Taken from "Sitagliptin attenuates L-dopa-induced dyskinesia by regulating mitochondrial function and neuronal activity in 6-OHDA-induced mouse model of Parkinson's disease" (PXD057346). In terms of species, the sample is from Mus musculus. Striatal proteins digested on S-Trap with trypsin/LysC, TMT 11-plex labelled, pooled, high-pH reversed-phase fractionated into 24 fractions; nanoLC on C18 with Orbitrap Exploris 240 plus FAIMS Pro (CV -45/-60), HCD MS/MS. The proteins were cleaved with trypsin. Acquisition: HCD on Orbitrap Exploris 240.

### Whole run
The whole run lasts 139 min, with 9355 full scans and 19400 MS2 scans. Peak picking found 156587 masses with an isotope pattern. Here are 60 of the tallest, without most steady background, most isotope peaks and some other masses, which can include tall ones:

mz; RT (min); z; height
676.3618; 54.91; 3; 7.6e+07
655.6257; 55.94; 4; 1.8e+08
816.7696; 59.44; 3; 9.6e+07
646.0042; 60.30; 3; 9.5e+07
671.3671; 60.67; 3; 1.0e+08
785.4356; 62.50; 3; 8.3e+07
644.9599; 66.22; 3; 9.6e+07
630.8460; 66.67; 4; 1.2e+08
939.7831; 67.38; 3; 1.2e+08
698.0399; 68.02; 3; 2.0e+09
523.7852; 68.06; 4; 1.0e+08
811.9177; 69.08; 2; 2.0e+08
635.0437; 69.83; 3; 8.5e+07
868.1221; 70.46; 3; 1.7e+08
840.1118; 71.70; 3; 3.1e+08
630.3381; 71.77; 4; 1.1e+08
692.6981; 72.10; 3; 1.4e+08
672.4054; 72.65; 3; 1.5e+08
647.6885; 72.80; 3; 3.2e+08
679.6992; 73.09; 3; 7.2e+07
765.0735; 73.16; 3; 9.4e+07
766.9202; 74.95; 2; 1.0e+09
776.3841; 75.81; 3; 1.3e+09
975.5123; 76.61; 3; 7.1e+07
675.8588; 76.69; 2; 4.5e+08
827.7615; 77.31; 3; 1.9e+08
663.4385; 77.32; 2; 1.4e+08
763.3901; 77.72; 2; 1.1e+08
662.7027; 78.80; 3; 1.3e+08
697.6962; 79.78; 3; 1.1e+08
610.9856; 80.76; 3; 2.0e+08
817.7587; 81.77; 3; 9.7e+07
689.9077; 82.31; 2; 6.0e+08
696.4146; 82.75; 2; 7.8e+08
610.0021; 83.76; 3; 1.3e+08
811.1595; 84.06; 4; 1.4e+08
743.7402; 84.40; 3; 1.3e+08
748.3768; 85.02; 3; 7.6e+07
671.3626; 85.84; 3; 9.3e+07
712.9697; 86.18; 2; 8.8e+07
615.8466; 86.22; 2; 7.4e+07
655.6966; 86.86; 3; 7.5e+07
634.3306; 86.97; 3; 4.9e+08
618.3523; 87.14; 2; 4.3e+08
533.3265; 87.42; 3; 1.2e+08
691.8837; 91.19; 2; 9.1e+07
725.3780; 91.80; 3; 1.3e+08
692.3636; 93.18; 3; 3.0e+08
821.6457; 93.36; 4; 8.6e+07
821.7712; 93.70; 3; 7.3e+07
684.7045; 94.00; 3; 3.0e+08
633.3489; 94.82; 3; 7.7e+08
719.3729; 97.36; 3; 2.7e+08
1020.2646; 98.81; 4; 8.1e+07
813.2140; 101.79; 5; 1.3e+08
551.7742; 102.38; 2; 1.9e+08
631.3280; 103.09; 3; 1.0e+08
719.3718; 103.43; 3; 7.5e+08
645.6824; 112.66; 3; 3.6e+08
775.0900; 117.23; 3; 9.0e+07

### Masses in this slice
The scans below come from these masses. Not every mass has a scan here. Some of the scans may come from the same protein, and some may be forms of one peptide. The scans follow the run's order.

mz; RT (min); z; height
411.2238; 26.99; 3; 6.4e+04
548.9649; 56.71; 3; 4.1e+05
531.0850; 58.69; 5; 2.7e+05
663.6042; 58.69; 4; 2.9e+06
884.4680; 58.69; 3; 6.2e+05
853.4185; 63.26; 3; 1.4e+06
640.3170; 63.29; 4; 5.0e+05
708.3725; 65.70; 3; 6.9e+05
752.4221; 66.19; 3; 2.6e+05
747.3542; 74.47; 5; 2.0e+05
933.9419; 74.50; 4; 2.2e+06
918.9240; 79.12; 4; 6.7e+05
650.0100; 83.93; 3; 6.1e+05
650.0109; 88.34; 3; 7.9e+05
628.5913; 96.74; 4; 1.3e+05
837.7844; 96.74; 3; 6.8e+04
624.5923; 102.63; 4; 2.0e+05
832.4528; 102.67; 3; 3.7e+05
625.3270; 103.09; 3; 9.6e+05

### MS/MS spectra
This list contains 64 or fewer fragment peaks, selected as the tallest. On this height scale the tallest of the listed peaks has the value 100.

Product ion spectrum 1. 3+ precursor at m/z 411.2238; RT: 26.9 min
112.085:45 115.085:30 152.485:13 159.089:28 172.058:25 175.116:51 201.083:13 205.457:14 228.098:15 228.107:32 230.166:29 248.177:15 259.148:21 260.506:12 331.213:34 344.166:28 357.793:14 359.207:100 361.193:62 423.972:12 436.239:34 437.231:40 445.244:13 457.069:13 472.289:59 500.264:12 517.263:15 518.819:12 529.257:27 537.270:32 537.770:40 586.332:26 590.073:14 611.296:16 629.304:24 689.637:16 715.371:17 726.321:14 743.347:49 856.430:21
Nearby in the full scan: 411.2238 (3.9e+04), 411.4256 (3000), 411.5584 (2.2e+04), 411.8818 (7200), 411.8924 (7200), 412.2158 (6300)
Candidates:
#1 (tmt)-ELNERWR - 0.99
What each peak is: {"112.085": "immonium R-NH3", "159.089": "immonium W", "175.116": "y1+", "230.166": "intact tag", "259.148": "y3++", "331.213": "a1+", "344.166": "y2-NH3+", "359.207": "b1+", "361.193": "y2+", "436.239": "b5++", "437.231": "y6++", "472.289": "b2+", "500.264": "y3-NH3+", "586.332": "b3+", "629.304": "y4-NH3+", "715.371": "b4+", "743.347": "y5-NH3+", "856.430": "y6-NH3+"}

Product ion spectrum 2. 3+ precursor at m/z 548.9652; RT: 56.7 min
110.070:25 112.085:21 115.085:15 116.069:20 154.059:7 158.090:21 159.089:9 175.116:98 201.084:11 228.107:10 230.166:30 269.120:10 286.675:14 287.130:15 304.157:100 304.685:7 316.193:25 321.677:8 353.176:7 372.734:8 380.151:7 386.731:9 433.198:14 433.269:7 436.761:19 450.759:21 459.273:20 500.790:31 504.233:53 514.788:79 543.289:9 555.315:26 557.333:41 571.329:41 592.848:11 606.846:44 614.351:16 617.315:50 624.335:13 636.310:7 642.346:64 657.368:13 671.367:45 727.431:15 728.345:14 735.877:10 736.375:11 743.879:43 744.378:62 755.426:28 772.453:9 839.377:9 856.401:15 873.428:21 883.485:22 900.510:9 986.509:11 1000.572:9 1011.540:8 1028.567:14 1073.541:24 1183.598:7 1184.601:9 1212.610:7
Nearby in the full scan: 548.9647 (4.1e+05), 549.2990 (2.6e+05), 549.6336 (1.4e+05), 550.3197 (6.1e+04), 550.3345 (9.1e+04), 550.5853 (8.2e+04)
Candidates:
#1 (tmt)-WRSLQQLAEER - 0.99
What each peak is: {"112.085": "immonium R-NH3", "158.090": "y1-NH3+", "159.089": "immonium W", "175.116": "y1+", "201.084": "internal AE", "230.166": "intact tag", "286.675": "b2++", "287.130": "y2-NH3+", "304.157": "y2+", "321.677": "b3-NH3++", "386.731": "b4++", "433.198": "y3+", "450.759": "b5++", "504.233": "y4+", "514.788": "b6++", "543.289": "precursor-NH3+++", "555.315": "b2-NH3+", "571.329": "b7++", "606.846": "b8++", "617.315": "y5+", "642.346": "b3-NH3+", "671.367": "b9++", "728.345": "y6-NH3+", "755.426": "b4-NH3+", "772.453": "b4+", "856.401": "y7-NH3+", "873.428": "y7+", "883.485": "b5-NH3+", "900.510": "b5+", "986.509": "y8+", "1000.572": "a6+", "1011.540": "b6-NH3+", "1028.567": "b6+", "1073.541": "y9+", "1212.610": "y10-NH3+"}

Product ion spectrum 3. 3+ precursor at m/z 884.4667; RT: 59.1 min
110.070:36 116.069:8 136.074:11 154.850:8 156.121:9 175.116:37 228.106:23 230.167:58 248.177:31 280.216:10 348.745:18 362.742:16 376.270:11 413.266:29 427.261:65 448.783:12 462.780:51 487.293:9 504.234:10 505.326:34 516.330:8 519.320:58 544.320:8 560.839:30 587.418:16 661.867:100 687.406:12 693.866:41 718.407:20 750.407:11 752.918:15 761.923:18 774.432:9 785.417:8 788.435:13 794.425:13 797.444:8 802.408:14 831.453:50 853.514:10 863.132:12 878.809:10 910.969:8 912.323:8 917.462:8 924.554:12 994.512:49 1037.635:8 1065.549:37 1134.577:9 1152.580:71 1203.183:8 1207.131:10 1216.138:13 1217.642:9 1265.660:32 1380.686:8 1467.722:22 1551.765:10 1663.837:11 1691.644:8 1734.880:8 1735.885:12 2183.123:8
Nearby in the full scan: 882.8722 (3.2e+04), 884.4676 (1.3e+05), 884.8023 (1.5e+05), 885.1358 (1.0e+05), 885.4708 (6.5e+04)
Candidates:
#1 (tmt)-K(tmt)HEALM(ox)SDLSAYGSSIQALR - 0.99
What each peak is: {"110.070": "immonium H", "136.074": "immonium Y", "175.116": "y1+", "230.167": "intact tag", "362.742": "b2++", "427.261": "b3++", "462.780": "b4++", "487.293": "y4+", "519.320": "b5++", "587.418": "b1+", "687.406": "y6+", "693.866": "b8++", "750.407": "b9++", "774.432": "y7+", "785.417": "b10-NH3++", "831.453": "y8+", "853.514": "b3+", "863.132": "precursor-CH4SO+++", "910.969": "b12++", "924.554": "b4+", "994.512": "y9+", "1037.635": "b5+", "1065.549": "y10+", "1134.577": "y11-H2O+", "1152.580": "y11+", "1265.660": "y12+", "1380.686": "y13+", "1467.722": "y14+", "1663.837": "y16-CH4SO+", "1734.880": "y17-CH4SO+", "1735.885": "y17-CH4SO+ isotope"}

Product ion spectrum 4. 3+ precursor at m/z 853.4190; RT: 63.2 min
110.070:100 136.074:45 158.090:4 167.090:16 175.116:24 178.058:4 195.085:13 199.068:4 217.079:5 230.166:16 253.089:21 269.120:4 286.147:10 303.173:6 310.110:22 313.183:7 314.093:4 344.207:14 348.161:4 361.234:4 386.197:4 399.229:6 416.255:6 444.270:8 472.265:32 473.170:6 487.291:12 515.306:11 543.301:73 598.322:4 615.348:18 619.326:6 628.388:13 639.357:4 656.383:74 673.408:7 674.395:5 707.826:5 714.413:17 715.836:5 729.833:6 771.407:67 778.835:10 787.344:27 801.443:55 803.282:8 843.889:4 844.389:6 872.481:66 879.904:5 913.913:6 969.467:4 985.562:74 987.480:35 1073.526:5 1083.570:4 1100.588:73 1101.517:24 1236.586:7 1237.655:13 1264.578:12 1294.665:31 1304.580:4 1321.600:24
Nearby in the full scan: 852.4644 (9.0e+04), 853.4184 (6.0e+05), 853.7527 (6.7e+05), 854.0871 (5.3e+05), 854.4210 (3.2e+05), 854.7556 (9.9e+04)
Candidates:
#1 (tmt)-NQALN(deam)TDNYGHDLASVQALQR - 0.99
What each peak is: {"110.070": "immonium H", "136.074": "immonium Y", "158.090": "y1-NH3+", "167.090": "internal GH-CO", "175.116": "y1+", "195.085": "internal GH", "199.068": "internal N(deam)T-H2O", "217.079": "internal N(deam)T", "230.166": "intact tag", "253.089": "internal HD", "286.147": "y2-NH3+", "303.173": "y2+", "310.110": "internal GHD", "313.183": "internal QAL", "344.207": "b1+", "386.197": "internal ASVQ", "399.229": "y3-NH3+", "416.255": "y3+", "444.270": "a2+", "472.265": "b2+", "473.170": "internal YGHD", "487.291": "y4+", "515.306": "a3+", "543.301": "b3+", "598.322": "y5-NH3+", "615.348": "y5+", "619.326": "y11++", "628.388": "a4+", "639.357": "b4-NH3+", "656.383": "b4+", "714.413": "y6+", "729.833": "b11++", "771.407": "b5+", "778.835": "b12-NH3++", "787.344": "b12++", "801.443": "y7+", "843.889": "b13++", "844.389": "b13++ isotope", "872.481": "y8+", "913.913": "b15-H2O++", "969.467": "b7-H2O+", "985.562": "y9+", "987.480": "b7+", "1073.526": "a8+", "1083.570": "y10-NH3+", "1100.588": "y10+", "1101.517": "b8+", "1236.586": "a9+", "1237.655": "y11+", "1264.578": "b9+", "1294.665": "y12+", "1304.580": "b10-NH3+", "1321.600": "b10+"}

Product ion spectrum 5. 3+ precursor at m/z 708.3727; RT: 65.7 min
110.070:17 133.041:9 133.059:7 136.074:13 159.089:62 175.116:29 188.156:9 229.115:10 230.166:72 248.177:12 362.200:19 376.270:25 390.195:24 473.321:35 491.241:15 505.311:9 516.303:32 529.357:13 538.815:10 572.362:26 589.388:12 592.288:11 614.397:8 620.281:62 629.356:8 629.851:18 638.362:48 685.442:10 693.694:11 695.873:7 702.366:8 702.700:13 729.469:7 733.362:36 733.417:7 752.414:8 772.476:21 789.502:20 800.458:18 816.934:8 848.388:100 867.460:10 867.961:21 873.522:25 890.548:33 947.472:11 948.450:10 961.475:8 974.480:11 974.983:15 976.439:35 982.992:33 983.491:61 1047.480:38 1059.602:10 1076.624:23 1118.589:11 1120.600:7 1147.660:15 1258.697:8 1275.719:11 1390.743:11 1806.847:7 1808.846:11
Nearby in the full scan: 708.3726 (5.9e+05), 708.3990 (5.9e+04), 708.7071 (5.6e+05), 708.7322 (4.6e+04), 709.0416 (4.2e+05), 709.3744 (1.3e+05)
Candidates:
#1 (tmt)-C(cam)TELN(deam)QAWTSLGK(tmt)R - 0.99
What each peak is: {"133.041": "immonium C(cam)", "159.089": "immonium W", "175.116": "y1+", "229.115": "internal LN(deam)", "230.166": "intact tag", "362.200": "a1+", "390.195": "b1+", "491.241": "b2+", "538.815": "y7++", "572.362": "y3-NH3+", "589.388": "y3+", "592.288": "a3+", "620.281": "b3+", "629.356": "y9-H2O++", "629.851": "y9-NH3++", "638.362": "y9++", "685.442": "y4-NH3+", "695.873": "y10++", "702.366": "precursor-H2O+++", "702.700": "precursor-NH3+++", "733.362": "b4+", "752.414": "y11++", "772.476": "y5-NH3+", "789.502": "y5+", "816.934": "y12++", "848.388": "b5+", "867.460": "y13++", "867.961": "y13++ isotope", "873.522": "y6-NH3+", "890.548": "y6+", "948.450": "a6+", "976.439": "b6+", "1047.480": "b7+", "1059.602": "y7-NH3+", "1076.624": "y7+", "1147.660": "y8+", "1258.697": "y9-NH3+", "1275.719": "y9+", "1390.743": "y10+"}

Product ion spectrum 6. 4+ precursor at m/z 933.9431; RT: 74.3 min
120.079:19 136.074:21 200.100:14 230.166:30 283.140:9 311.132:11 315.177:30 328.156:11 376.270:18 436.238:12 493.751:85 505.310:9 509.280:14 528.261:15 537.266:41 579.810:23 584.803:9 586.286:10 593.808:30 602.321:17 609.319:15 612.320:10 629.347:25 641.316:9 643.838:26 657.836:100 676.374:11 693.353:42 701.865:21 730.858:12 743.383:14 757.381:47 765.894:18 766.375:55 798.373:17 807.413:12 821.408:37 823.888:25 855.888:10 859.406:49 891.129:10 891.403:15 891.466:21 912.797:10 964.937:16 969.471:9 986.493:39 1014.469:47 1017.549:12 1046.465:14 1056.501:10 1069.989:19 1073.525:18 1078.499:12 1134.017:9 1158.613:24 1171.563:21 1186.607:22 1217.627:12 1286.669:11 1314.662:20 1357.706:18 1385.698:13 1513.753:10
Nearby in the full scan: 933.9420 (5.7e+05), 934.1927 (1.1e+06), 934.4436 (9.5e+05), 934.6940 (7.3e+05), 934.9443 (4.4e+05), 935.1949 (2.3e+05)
Candidates:
#1 (tmt)-RQDLEDSLQAQQYFADANEAESWM(ox)REK(tmt) - 0.99
What each peak is: {"120.079": "immonium F", "136.074": "immonium Y", "200.100": "internal QA", "230.166": "intact tag", "283.140": "internal YF-CO", "311.132": "internal YF", "315.177": "b3++", "328.156": "internal QAQ", "376.270": "y1+", "436.238": "b5++", "493.751": "b6++", "505.310": "y2+", "528.261": "b7-H2O++", "537.266": "b7++", "584.803": "b8-H2O++", "593.808": "b8++", "609.319": "y8-CH4SO++", "612.320": "b3-NH3+", "629.347": "b3+", "641.316": "y8++", "657.836": "b9++", "693.353": "b10++", "757.381": "b11++", "766.375": "y11-CH4SO++", "798.373": "y11++", "821.408": "b12++", "823.888": "y12-CH4SO++", "855.888": "y12++", "859.406": "y13-CH4SO++", "891.403": "y13++", "964.937": "y14++", "969.471": "b6-NH3+", "986.493": "b6+", "1014.469": "y15-CH4SO++", "1017.549": "y6-CH4SO+", "1046.465": "y15++", "1056.501": "b7-NH3+", "1073.525": "b7+", "1158.613": "a8+", "1186.607": "b8+", "1217.627": "y8-CH4SO+", "1286.669": "a9+", "1314.662": "b9+", "1357.706": "a10+", "1385.698": "b10+", "1513.753": "b11+"}

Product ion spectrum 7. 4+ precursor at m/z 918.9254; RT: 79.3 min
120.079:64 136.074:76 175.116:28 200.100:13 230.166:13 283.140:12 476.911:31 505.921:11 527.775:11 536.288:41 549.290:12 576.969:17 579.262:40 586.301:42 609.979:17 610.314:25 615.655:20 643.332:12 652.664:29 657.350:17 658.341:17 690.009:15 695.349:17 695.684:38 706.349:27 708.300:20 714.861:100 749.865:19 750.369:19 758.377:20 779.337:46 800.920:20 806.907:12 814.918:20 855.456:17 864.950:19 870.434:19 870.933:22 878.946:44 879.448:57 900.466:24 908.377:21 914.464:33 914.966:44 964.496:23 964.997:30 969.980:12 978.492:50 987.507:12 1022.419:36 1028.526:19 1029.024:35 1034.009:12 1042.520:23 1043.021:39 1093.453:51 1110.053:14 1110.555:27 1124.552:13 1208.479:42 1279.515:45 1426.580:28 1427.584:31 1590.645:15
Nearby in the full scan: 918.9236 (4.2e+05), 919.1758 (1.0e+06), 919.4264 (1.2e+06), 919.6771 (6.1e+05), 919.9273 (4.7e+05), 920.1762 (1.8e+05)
Candidates:
#1 (tmt)-ASQRRQDLEDSLQAQQYFADANEAESWMR - 0.99
What each peak is: {"120.079": "immonium F", "136.074": "immonium Y", "175.116": "y1+", "200.100": "internal QA", "230.166": "intact tag", "476.911": "b10+++", "505.921": "b11+++", "527.775": "b7-NH3++", "536.288": "b7++", "579.262": "y4+", "586.301": "b13+++", "609.979": "b14+++", "610.314": "b14+++ isotope", "652.664": "b15+++", "657.350": "b9++", "695.349": "b16+++", "695.684": "b16+++ isotope", "706.349": "b10-NH3++", "708.300": "y5+", "714.861": "b10++", "749.865": "b11-NH3++", "750.369": "b11-NH3++ isotope", "758.377": "b11++", "779.337": "y6+", "814.918": "b12++", "870.434": "b13-NH3++", "870.933": "b13-NH3++ isotope", "878.946": "b13++", "879.448": "b13++ isotope", "908.377": "y7+", "914.464": "b14++", "914.966": "b14++ isotope", "969.980": "b15-NH3++", "978.492": "b15++", "1022.419": "y8+", "1034.009": "b16-NH3++", "1042.520": "b16++", "1043.021": "b16++ isotope", "1093.453": "y9+", "1208.479": "y10+", "1279.515": "y11+", "1426.580": "y12+", "1427.584": "y12+ isotope"}

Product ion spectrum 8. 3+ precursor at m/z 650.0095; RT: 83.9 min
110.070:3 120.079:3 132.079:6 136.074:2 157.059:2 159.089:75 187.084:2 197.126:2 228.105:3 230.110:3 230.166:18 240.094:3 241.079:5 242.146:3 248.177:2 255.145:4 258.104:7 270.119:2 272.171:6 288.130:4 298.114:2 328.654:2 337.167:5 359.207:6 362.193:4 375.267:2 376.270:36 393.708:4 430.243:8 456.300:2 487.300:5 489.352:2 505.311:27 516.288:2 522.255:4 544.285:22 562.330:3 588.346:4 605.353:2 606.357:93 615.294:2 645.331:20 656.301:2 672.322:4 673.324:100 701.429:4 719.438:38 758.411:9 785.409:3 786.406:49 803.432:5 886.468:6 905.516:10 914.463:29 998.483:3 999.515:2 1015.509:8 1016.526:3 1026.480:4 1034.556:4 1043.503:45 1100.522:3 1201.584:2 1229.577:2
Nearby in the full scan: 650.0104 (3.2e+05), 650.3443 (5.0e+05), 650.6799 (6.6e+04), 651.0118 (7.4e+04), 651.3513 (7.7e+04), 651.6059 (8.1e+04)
Candidates:
#1 (tmt)-EANELQQ(deam)WITEK(tmt) - 0.99
What each peak is: {"159.089": "immonium W", "230.110": "internal QQ(deam)-CO", "230.166": "intact tag", "242.146": "internal LQ", "258.104": "internal QQ(deam)", "359.207": "b1+", "376.270": "y1+", "430.243": "b2+", "487.300": "y2-H2O+", "505.311": "y2+", "516.288": "a3+", "544.285": "b3+", "588.346": "y3-H2O+", "606.357": "y3+", "645.331": "a4+", "656.301": "b4-NH3+", "673.324": "b4+", "701.429": "y4-H2O+", "719.438": "y4+", "758.411": "a5+", "786.406": "b5+", "886.468": "a6+", "905.516": "y5+", "914.463": "b6+", "1015.509": "a7+", "1026.480": "b7-NH3+", "1034.556": "y6+", "1043.503": "b7+", "1201.584": "a8+", "1229.577": "b8+"}

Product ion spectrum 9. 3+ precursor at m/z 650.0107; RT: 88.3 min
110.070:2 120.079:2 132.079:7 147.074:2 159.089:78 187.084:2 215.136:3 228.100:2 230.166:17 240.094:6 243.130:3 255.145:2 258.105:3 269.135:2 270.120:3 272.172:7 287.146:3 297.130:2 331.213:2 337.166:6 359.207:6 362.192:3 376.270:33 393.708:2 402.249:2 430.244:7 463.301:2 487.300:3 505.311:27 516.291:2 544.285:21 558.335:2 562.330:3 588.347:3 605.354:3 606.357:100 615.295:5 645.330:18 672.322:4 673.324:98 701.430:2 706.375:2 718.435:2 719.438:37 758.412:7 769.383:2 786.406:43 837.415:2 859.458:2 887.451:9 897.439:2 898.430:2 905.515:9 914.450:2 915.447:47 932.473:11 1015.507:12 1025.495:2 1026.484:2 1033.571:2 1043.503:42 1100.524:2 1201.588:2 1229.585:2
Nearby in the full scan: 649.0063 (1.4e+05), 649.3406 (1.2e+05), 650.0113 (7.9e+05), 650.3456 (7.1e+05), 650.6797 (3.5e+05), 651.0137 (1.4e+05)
Same precursor as scan 8, but 4 min later. A modification may sit on another residue here, which would move the fragments between the two sites. Recurring here: scan 8's b5+, b7+, b8+, y1+, y2+, y3+, y4+ and y5+.
Candidates:
#1 (tmt)-EANELQ(deam)QWITEK(tmt) - 0.99
What each peak is: {"159.089": "immonium W", "215.136": "internal IT", "230.166": "intact tag", "243.130": "internal EL", "258.105": "internal Q(deam)Q", "331.213": "a1+", "359.207": "b1+", "376.270": "y1+", "402.249": "a2+", "430.244": "b2+", "487.300": "y2-H2O+", "505.311": "y2+", "516.291": "a3+", "544.285": "b3+", "588.347": "y3-H2O+", "606.357": "y3+", "645.330": "a4+", "673.324": "b4+", "701.430": "y4-H2O+", "719.438": "y4+", "758.412": "a5+", "769.383": "b5-NH3+", "786.406": "b5+", "887.451": "a6+", "897.439": "b6-H2O+", "905.515": "y5+", "915.447": "b6+", "1015.507": "a7+", "1025.495": "b7-H2O+", "1026.484": "b7-NH3+", "1033.571": "y6+", "1043.503": "b7+", "1201.588": "a8+", "1229.585": "b8+"}

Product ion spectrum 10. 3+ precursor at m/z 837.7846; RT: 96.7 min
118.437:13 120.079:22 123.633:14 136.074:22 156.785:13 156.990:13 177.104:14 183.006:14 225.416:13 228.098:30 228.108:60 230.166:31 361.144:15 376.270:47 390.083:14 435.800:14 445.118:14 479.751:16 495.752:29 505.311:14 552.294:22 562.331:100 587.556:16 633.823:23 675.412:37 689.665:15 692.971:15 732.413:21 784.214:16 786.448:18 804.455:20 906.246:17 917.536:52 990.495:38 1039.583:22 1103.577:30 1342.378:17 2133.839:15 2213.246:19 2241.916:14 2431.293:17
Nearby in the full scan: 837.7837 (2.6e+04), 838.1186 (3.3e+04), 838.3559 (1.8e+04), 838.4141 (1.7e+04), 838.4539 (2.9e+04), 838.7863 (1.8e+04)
Candidates:
#1 M(ox)K(tmt)QVEELYQSLLELGEK(tmt) - 0.99
What each peak is: {"136.074": "immonium Y", "230.166": "intact tag", "376.270": "y1+", "495.752": "b6++", "505.311": "y2+", "552.294": "b7++", "562.331": "y3+", "633.823": "b8++", "675.412": "y4+", "732.413": "b4+", "786.448": "y5-H2O+", "804.455": "y5+", "917.536": "y6+", "990.495": "b6+", "1039.583": "b7-CH4SO+", "1103.577": "b7+"}

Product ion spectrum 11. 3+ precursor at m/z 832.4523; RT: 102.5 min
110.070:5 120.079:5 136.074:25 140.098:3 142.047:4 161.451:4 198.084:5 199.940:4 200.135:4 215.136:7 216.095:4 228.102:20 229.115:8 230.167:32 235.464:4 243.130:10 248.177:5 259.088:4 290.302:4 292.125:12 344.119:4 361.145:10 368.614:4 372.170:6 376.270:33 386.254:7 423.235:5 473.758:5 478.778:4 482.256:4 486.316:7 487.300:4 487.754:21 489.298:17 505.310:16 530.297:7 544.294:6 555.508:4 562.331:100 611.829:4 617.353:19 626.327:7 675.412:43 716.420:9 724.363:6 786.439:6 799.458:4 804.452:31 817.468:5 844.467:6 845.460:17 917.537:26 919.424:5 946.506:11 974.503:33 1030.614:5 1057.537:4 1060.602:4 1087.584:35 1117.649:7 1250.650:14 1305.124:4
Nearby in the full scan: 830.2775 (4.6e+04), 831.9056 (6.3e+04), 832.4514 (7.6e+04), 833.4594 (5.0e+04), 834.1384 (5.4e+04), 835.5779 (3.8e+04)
Relative to scan 10, the neutral mass is about 16.00 Da lighter. The peaks in common include scan 10's y1+, y2+, y3+, y4+, y5+ and y6+. Shifted by that mass, divided by the ion's charge: scan 10's b4+ to 716.420, b6+ to 974.503, b6++ to 487.754, b7+ to 1087.584, b7++ to 544.294.
Candidates:
#1 MK(tmt)QVEELYQSLLELGEK(tmt) - 0.99
What each peak is: {"136.074": "immonium Y", "198.084": "internal QS-H2O", "215.136": "internal EL-CO", "216.095": "internal QS", "229.115": "internal VE", "230.167": "intact tag", "243.130": "internal EL", "259.088": "internal EE", "292.125": "internal YQ", "372.170": "internal EEL", "376.270": "y1+", "423.235": "b5++", "486.316": "internal K(tmt)Q", "487.300": "y2-H2O+", "487.754": "b6++", "489.298": "b2+", "505.310": "y2+", "544.294": "b7++", "562.331": "y3+", "617.353": "b3+", "675.412": "y4+", "716.420": "b4+", "724.363": "b10-H2O++", "786.439": "y5-H2O+", "804.452": "y5+", "817.468": "a5+", "845.460": "b5+", "917.537": "y6+", "946.506": "a6+", "974.503": "b6+", "1030.614": "y7+", "1087.584": "b7+", "1117.649": "y8+", "1250.650": "b8+"}

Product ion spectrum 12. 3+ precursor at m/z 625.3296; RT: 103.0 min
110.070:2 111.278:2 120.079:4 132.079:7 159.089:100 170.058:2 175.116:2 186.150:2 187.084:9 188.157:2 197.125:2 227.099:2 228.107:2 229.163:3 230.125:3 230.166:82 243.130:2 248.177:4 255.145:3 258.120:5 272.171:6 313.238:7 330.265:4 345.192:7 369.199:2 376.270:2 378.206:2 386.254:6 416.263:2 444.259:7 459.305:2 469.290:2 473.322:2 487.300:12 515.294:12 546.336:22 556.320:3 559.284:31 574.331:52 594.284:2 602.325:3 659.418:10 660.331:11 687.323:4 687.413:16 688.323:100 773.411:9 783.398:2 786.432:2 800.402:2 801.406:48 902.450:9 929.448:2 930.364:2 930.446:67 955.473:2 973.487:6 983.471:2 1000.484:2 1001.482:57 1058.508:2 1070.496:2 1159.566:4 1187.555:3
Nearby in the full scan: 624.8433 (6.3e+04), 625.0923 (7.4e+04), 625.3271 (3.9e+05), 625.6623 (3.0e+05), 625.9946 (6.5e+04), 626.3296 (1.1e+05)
Candidates:
#1 (tmt)-DVDEIEAWISE(-h2o)K(tmt) - 0.90
What each peak is: {"159.089": "immonium W", "230.125": "internal AW-CO", "230.166": "intact tag", "243.130": "internal EI", "258.120": "internal AW", "345.192": "b1+", "376.270": "y1+", "416.263": "a2+", "444.259": "b2+", "469.290": "y2-H2O+", "487.300": "y2+", "556.320": "y3-H2O+", "559.284": "b3+", "574.331": "y3+", "660.331": "a4+", "687.413": "y4+", "688.323": "b4+", "773.411": "a5+", "783.398": "b5-H2O+", "801.406": "b5+", "902.450": "a6+", "930.446": "b6+", "973.487": "a7+", "983.471": "b7-H2O+", "1001.482": "b7+", "1159.566": "a8+", "1187.555": "b8+"}

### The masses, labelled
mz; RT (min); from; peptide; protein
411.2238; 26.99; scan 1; (tmt)-ELNERWR; Sptan1
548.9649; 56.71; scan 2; (tmt)-WRSLQQLAEER; Sptan1
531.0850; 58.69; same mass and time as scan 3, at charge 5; (tmt)-K(tmt)HEALM(ox)SDLSAYGSSIQALR; Sptan1
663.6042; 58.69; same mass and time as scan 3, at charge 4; (tmt)-K(tmt)HEALM(ox)SDLSAYGSSIQALR; Sptan1
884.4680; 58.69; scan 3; (tmt)-K(tmt)HEALM(ox)SDLSAYGSSIQALR; Sptan1
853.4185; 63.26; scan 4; (tmt)-NQALN(deam)TDNYGHDLASVQALQR; Sptan1
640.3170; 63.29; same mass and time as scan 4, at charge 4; (tmt)-NQALN(deam)TDNYGHDLASVQALQR; Sptan1
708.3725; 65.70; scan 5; (tmt)-C(cam)TELN(deam)QAWTSLGK(tmt)R; Sptan1
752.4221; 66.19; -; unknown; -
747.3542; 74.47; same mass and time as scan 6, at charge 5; (tmt)-RQDLEDSLQAQQYFADANEAESWM(ox)REK(tmt); Sptan1
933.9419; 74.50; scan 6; (tmt)-RQDLEDSLQAQQYFADANEAESWM(ox)REK(tmt); Sptan1
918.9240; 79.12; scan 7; (tmt)-ASQRRQDLEDSLQAQQYFADANEAESWMR; Sptan1
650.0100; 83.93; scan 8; (tmt)-EANELQQ(deam)WITEK(tmt); Sptan1
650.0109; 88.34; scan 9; (tmt)-EANELQ(deam)QWITEK(tmt); Sptan1
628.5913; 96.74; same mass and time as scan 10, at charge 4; M(ox)K(tmt)QVEELYQSLLELGEK(tmt); Sptan1
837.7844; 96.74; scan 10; M(ox)K(tmt)QVEELYQSLLELGEK(tmt); Sptan1
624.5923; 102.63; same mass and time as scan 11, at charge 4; MK(tmt)QVEELYQSLLELGEK(tmt); Sptan1
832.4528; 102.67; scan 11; MK(tmt)QVEELYQSLLELGEK(tmt); Sptan1
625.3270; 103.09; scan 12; (tmt)-DVDEIEAWISE(-h2o)K(tmt); Sptan1

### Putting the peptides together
- Scans 1, 2, 3, 4, 5, 6, 7, 8, 9, 10, 11 and 12: 10 peptides of Spectrin alpha chain, non-erythrocytic 1 (Sptan1, P16546). These scans cover residues 879-909, 931-950, 1066-1082, 1099-1110, 1210-1225, 1253-1273, 1314-1327 and 1559-1570 of its 2472 residues.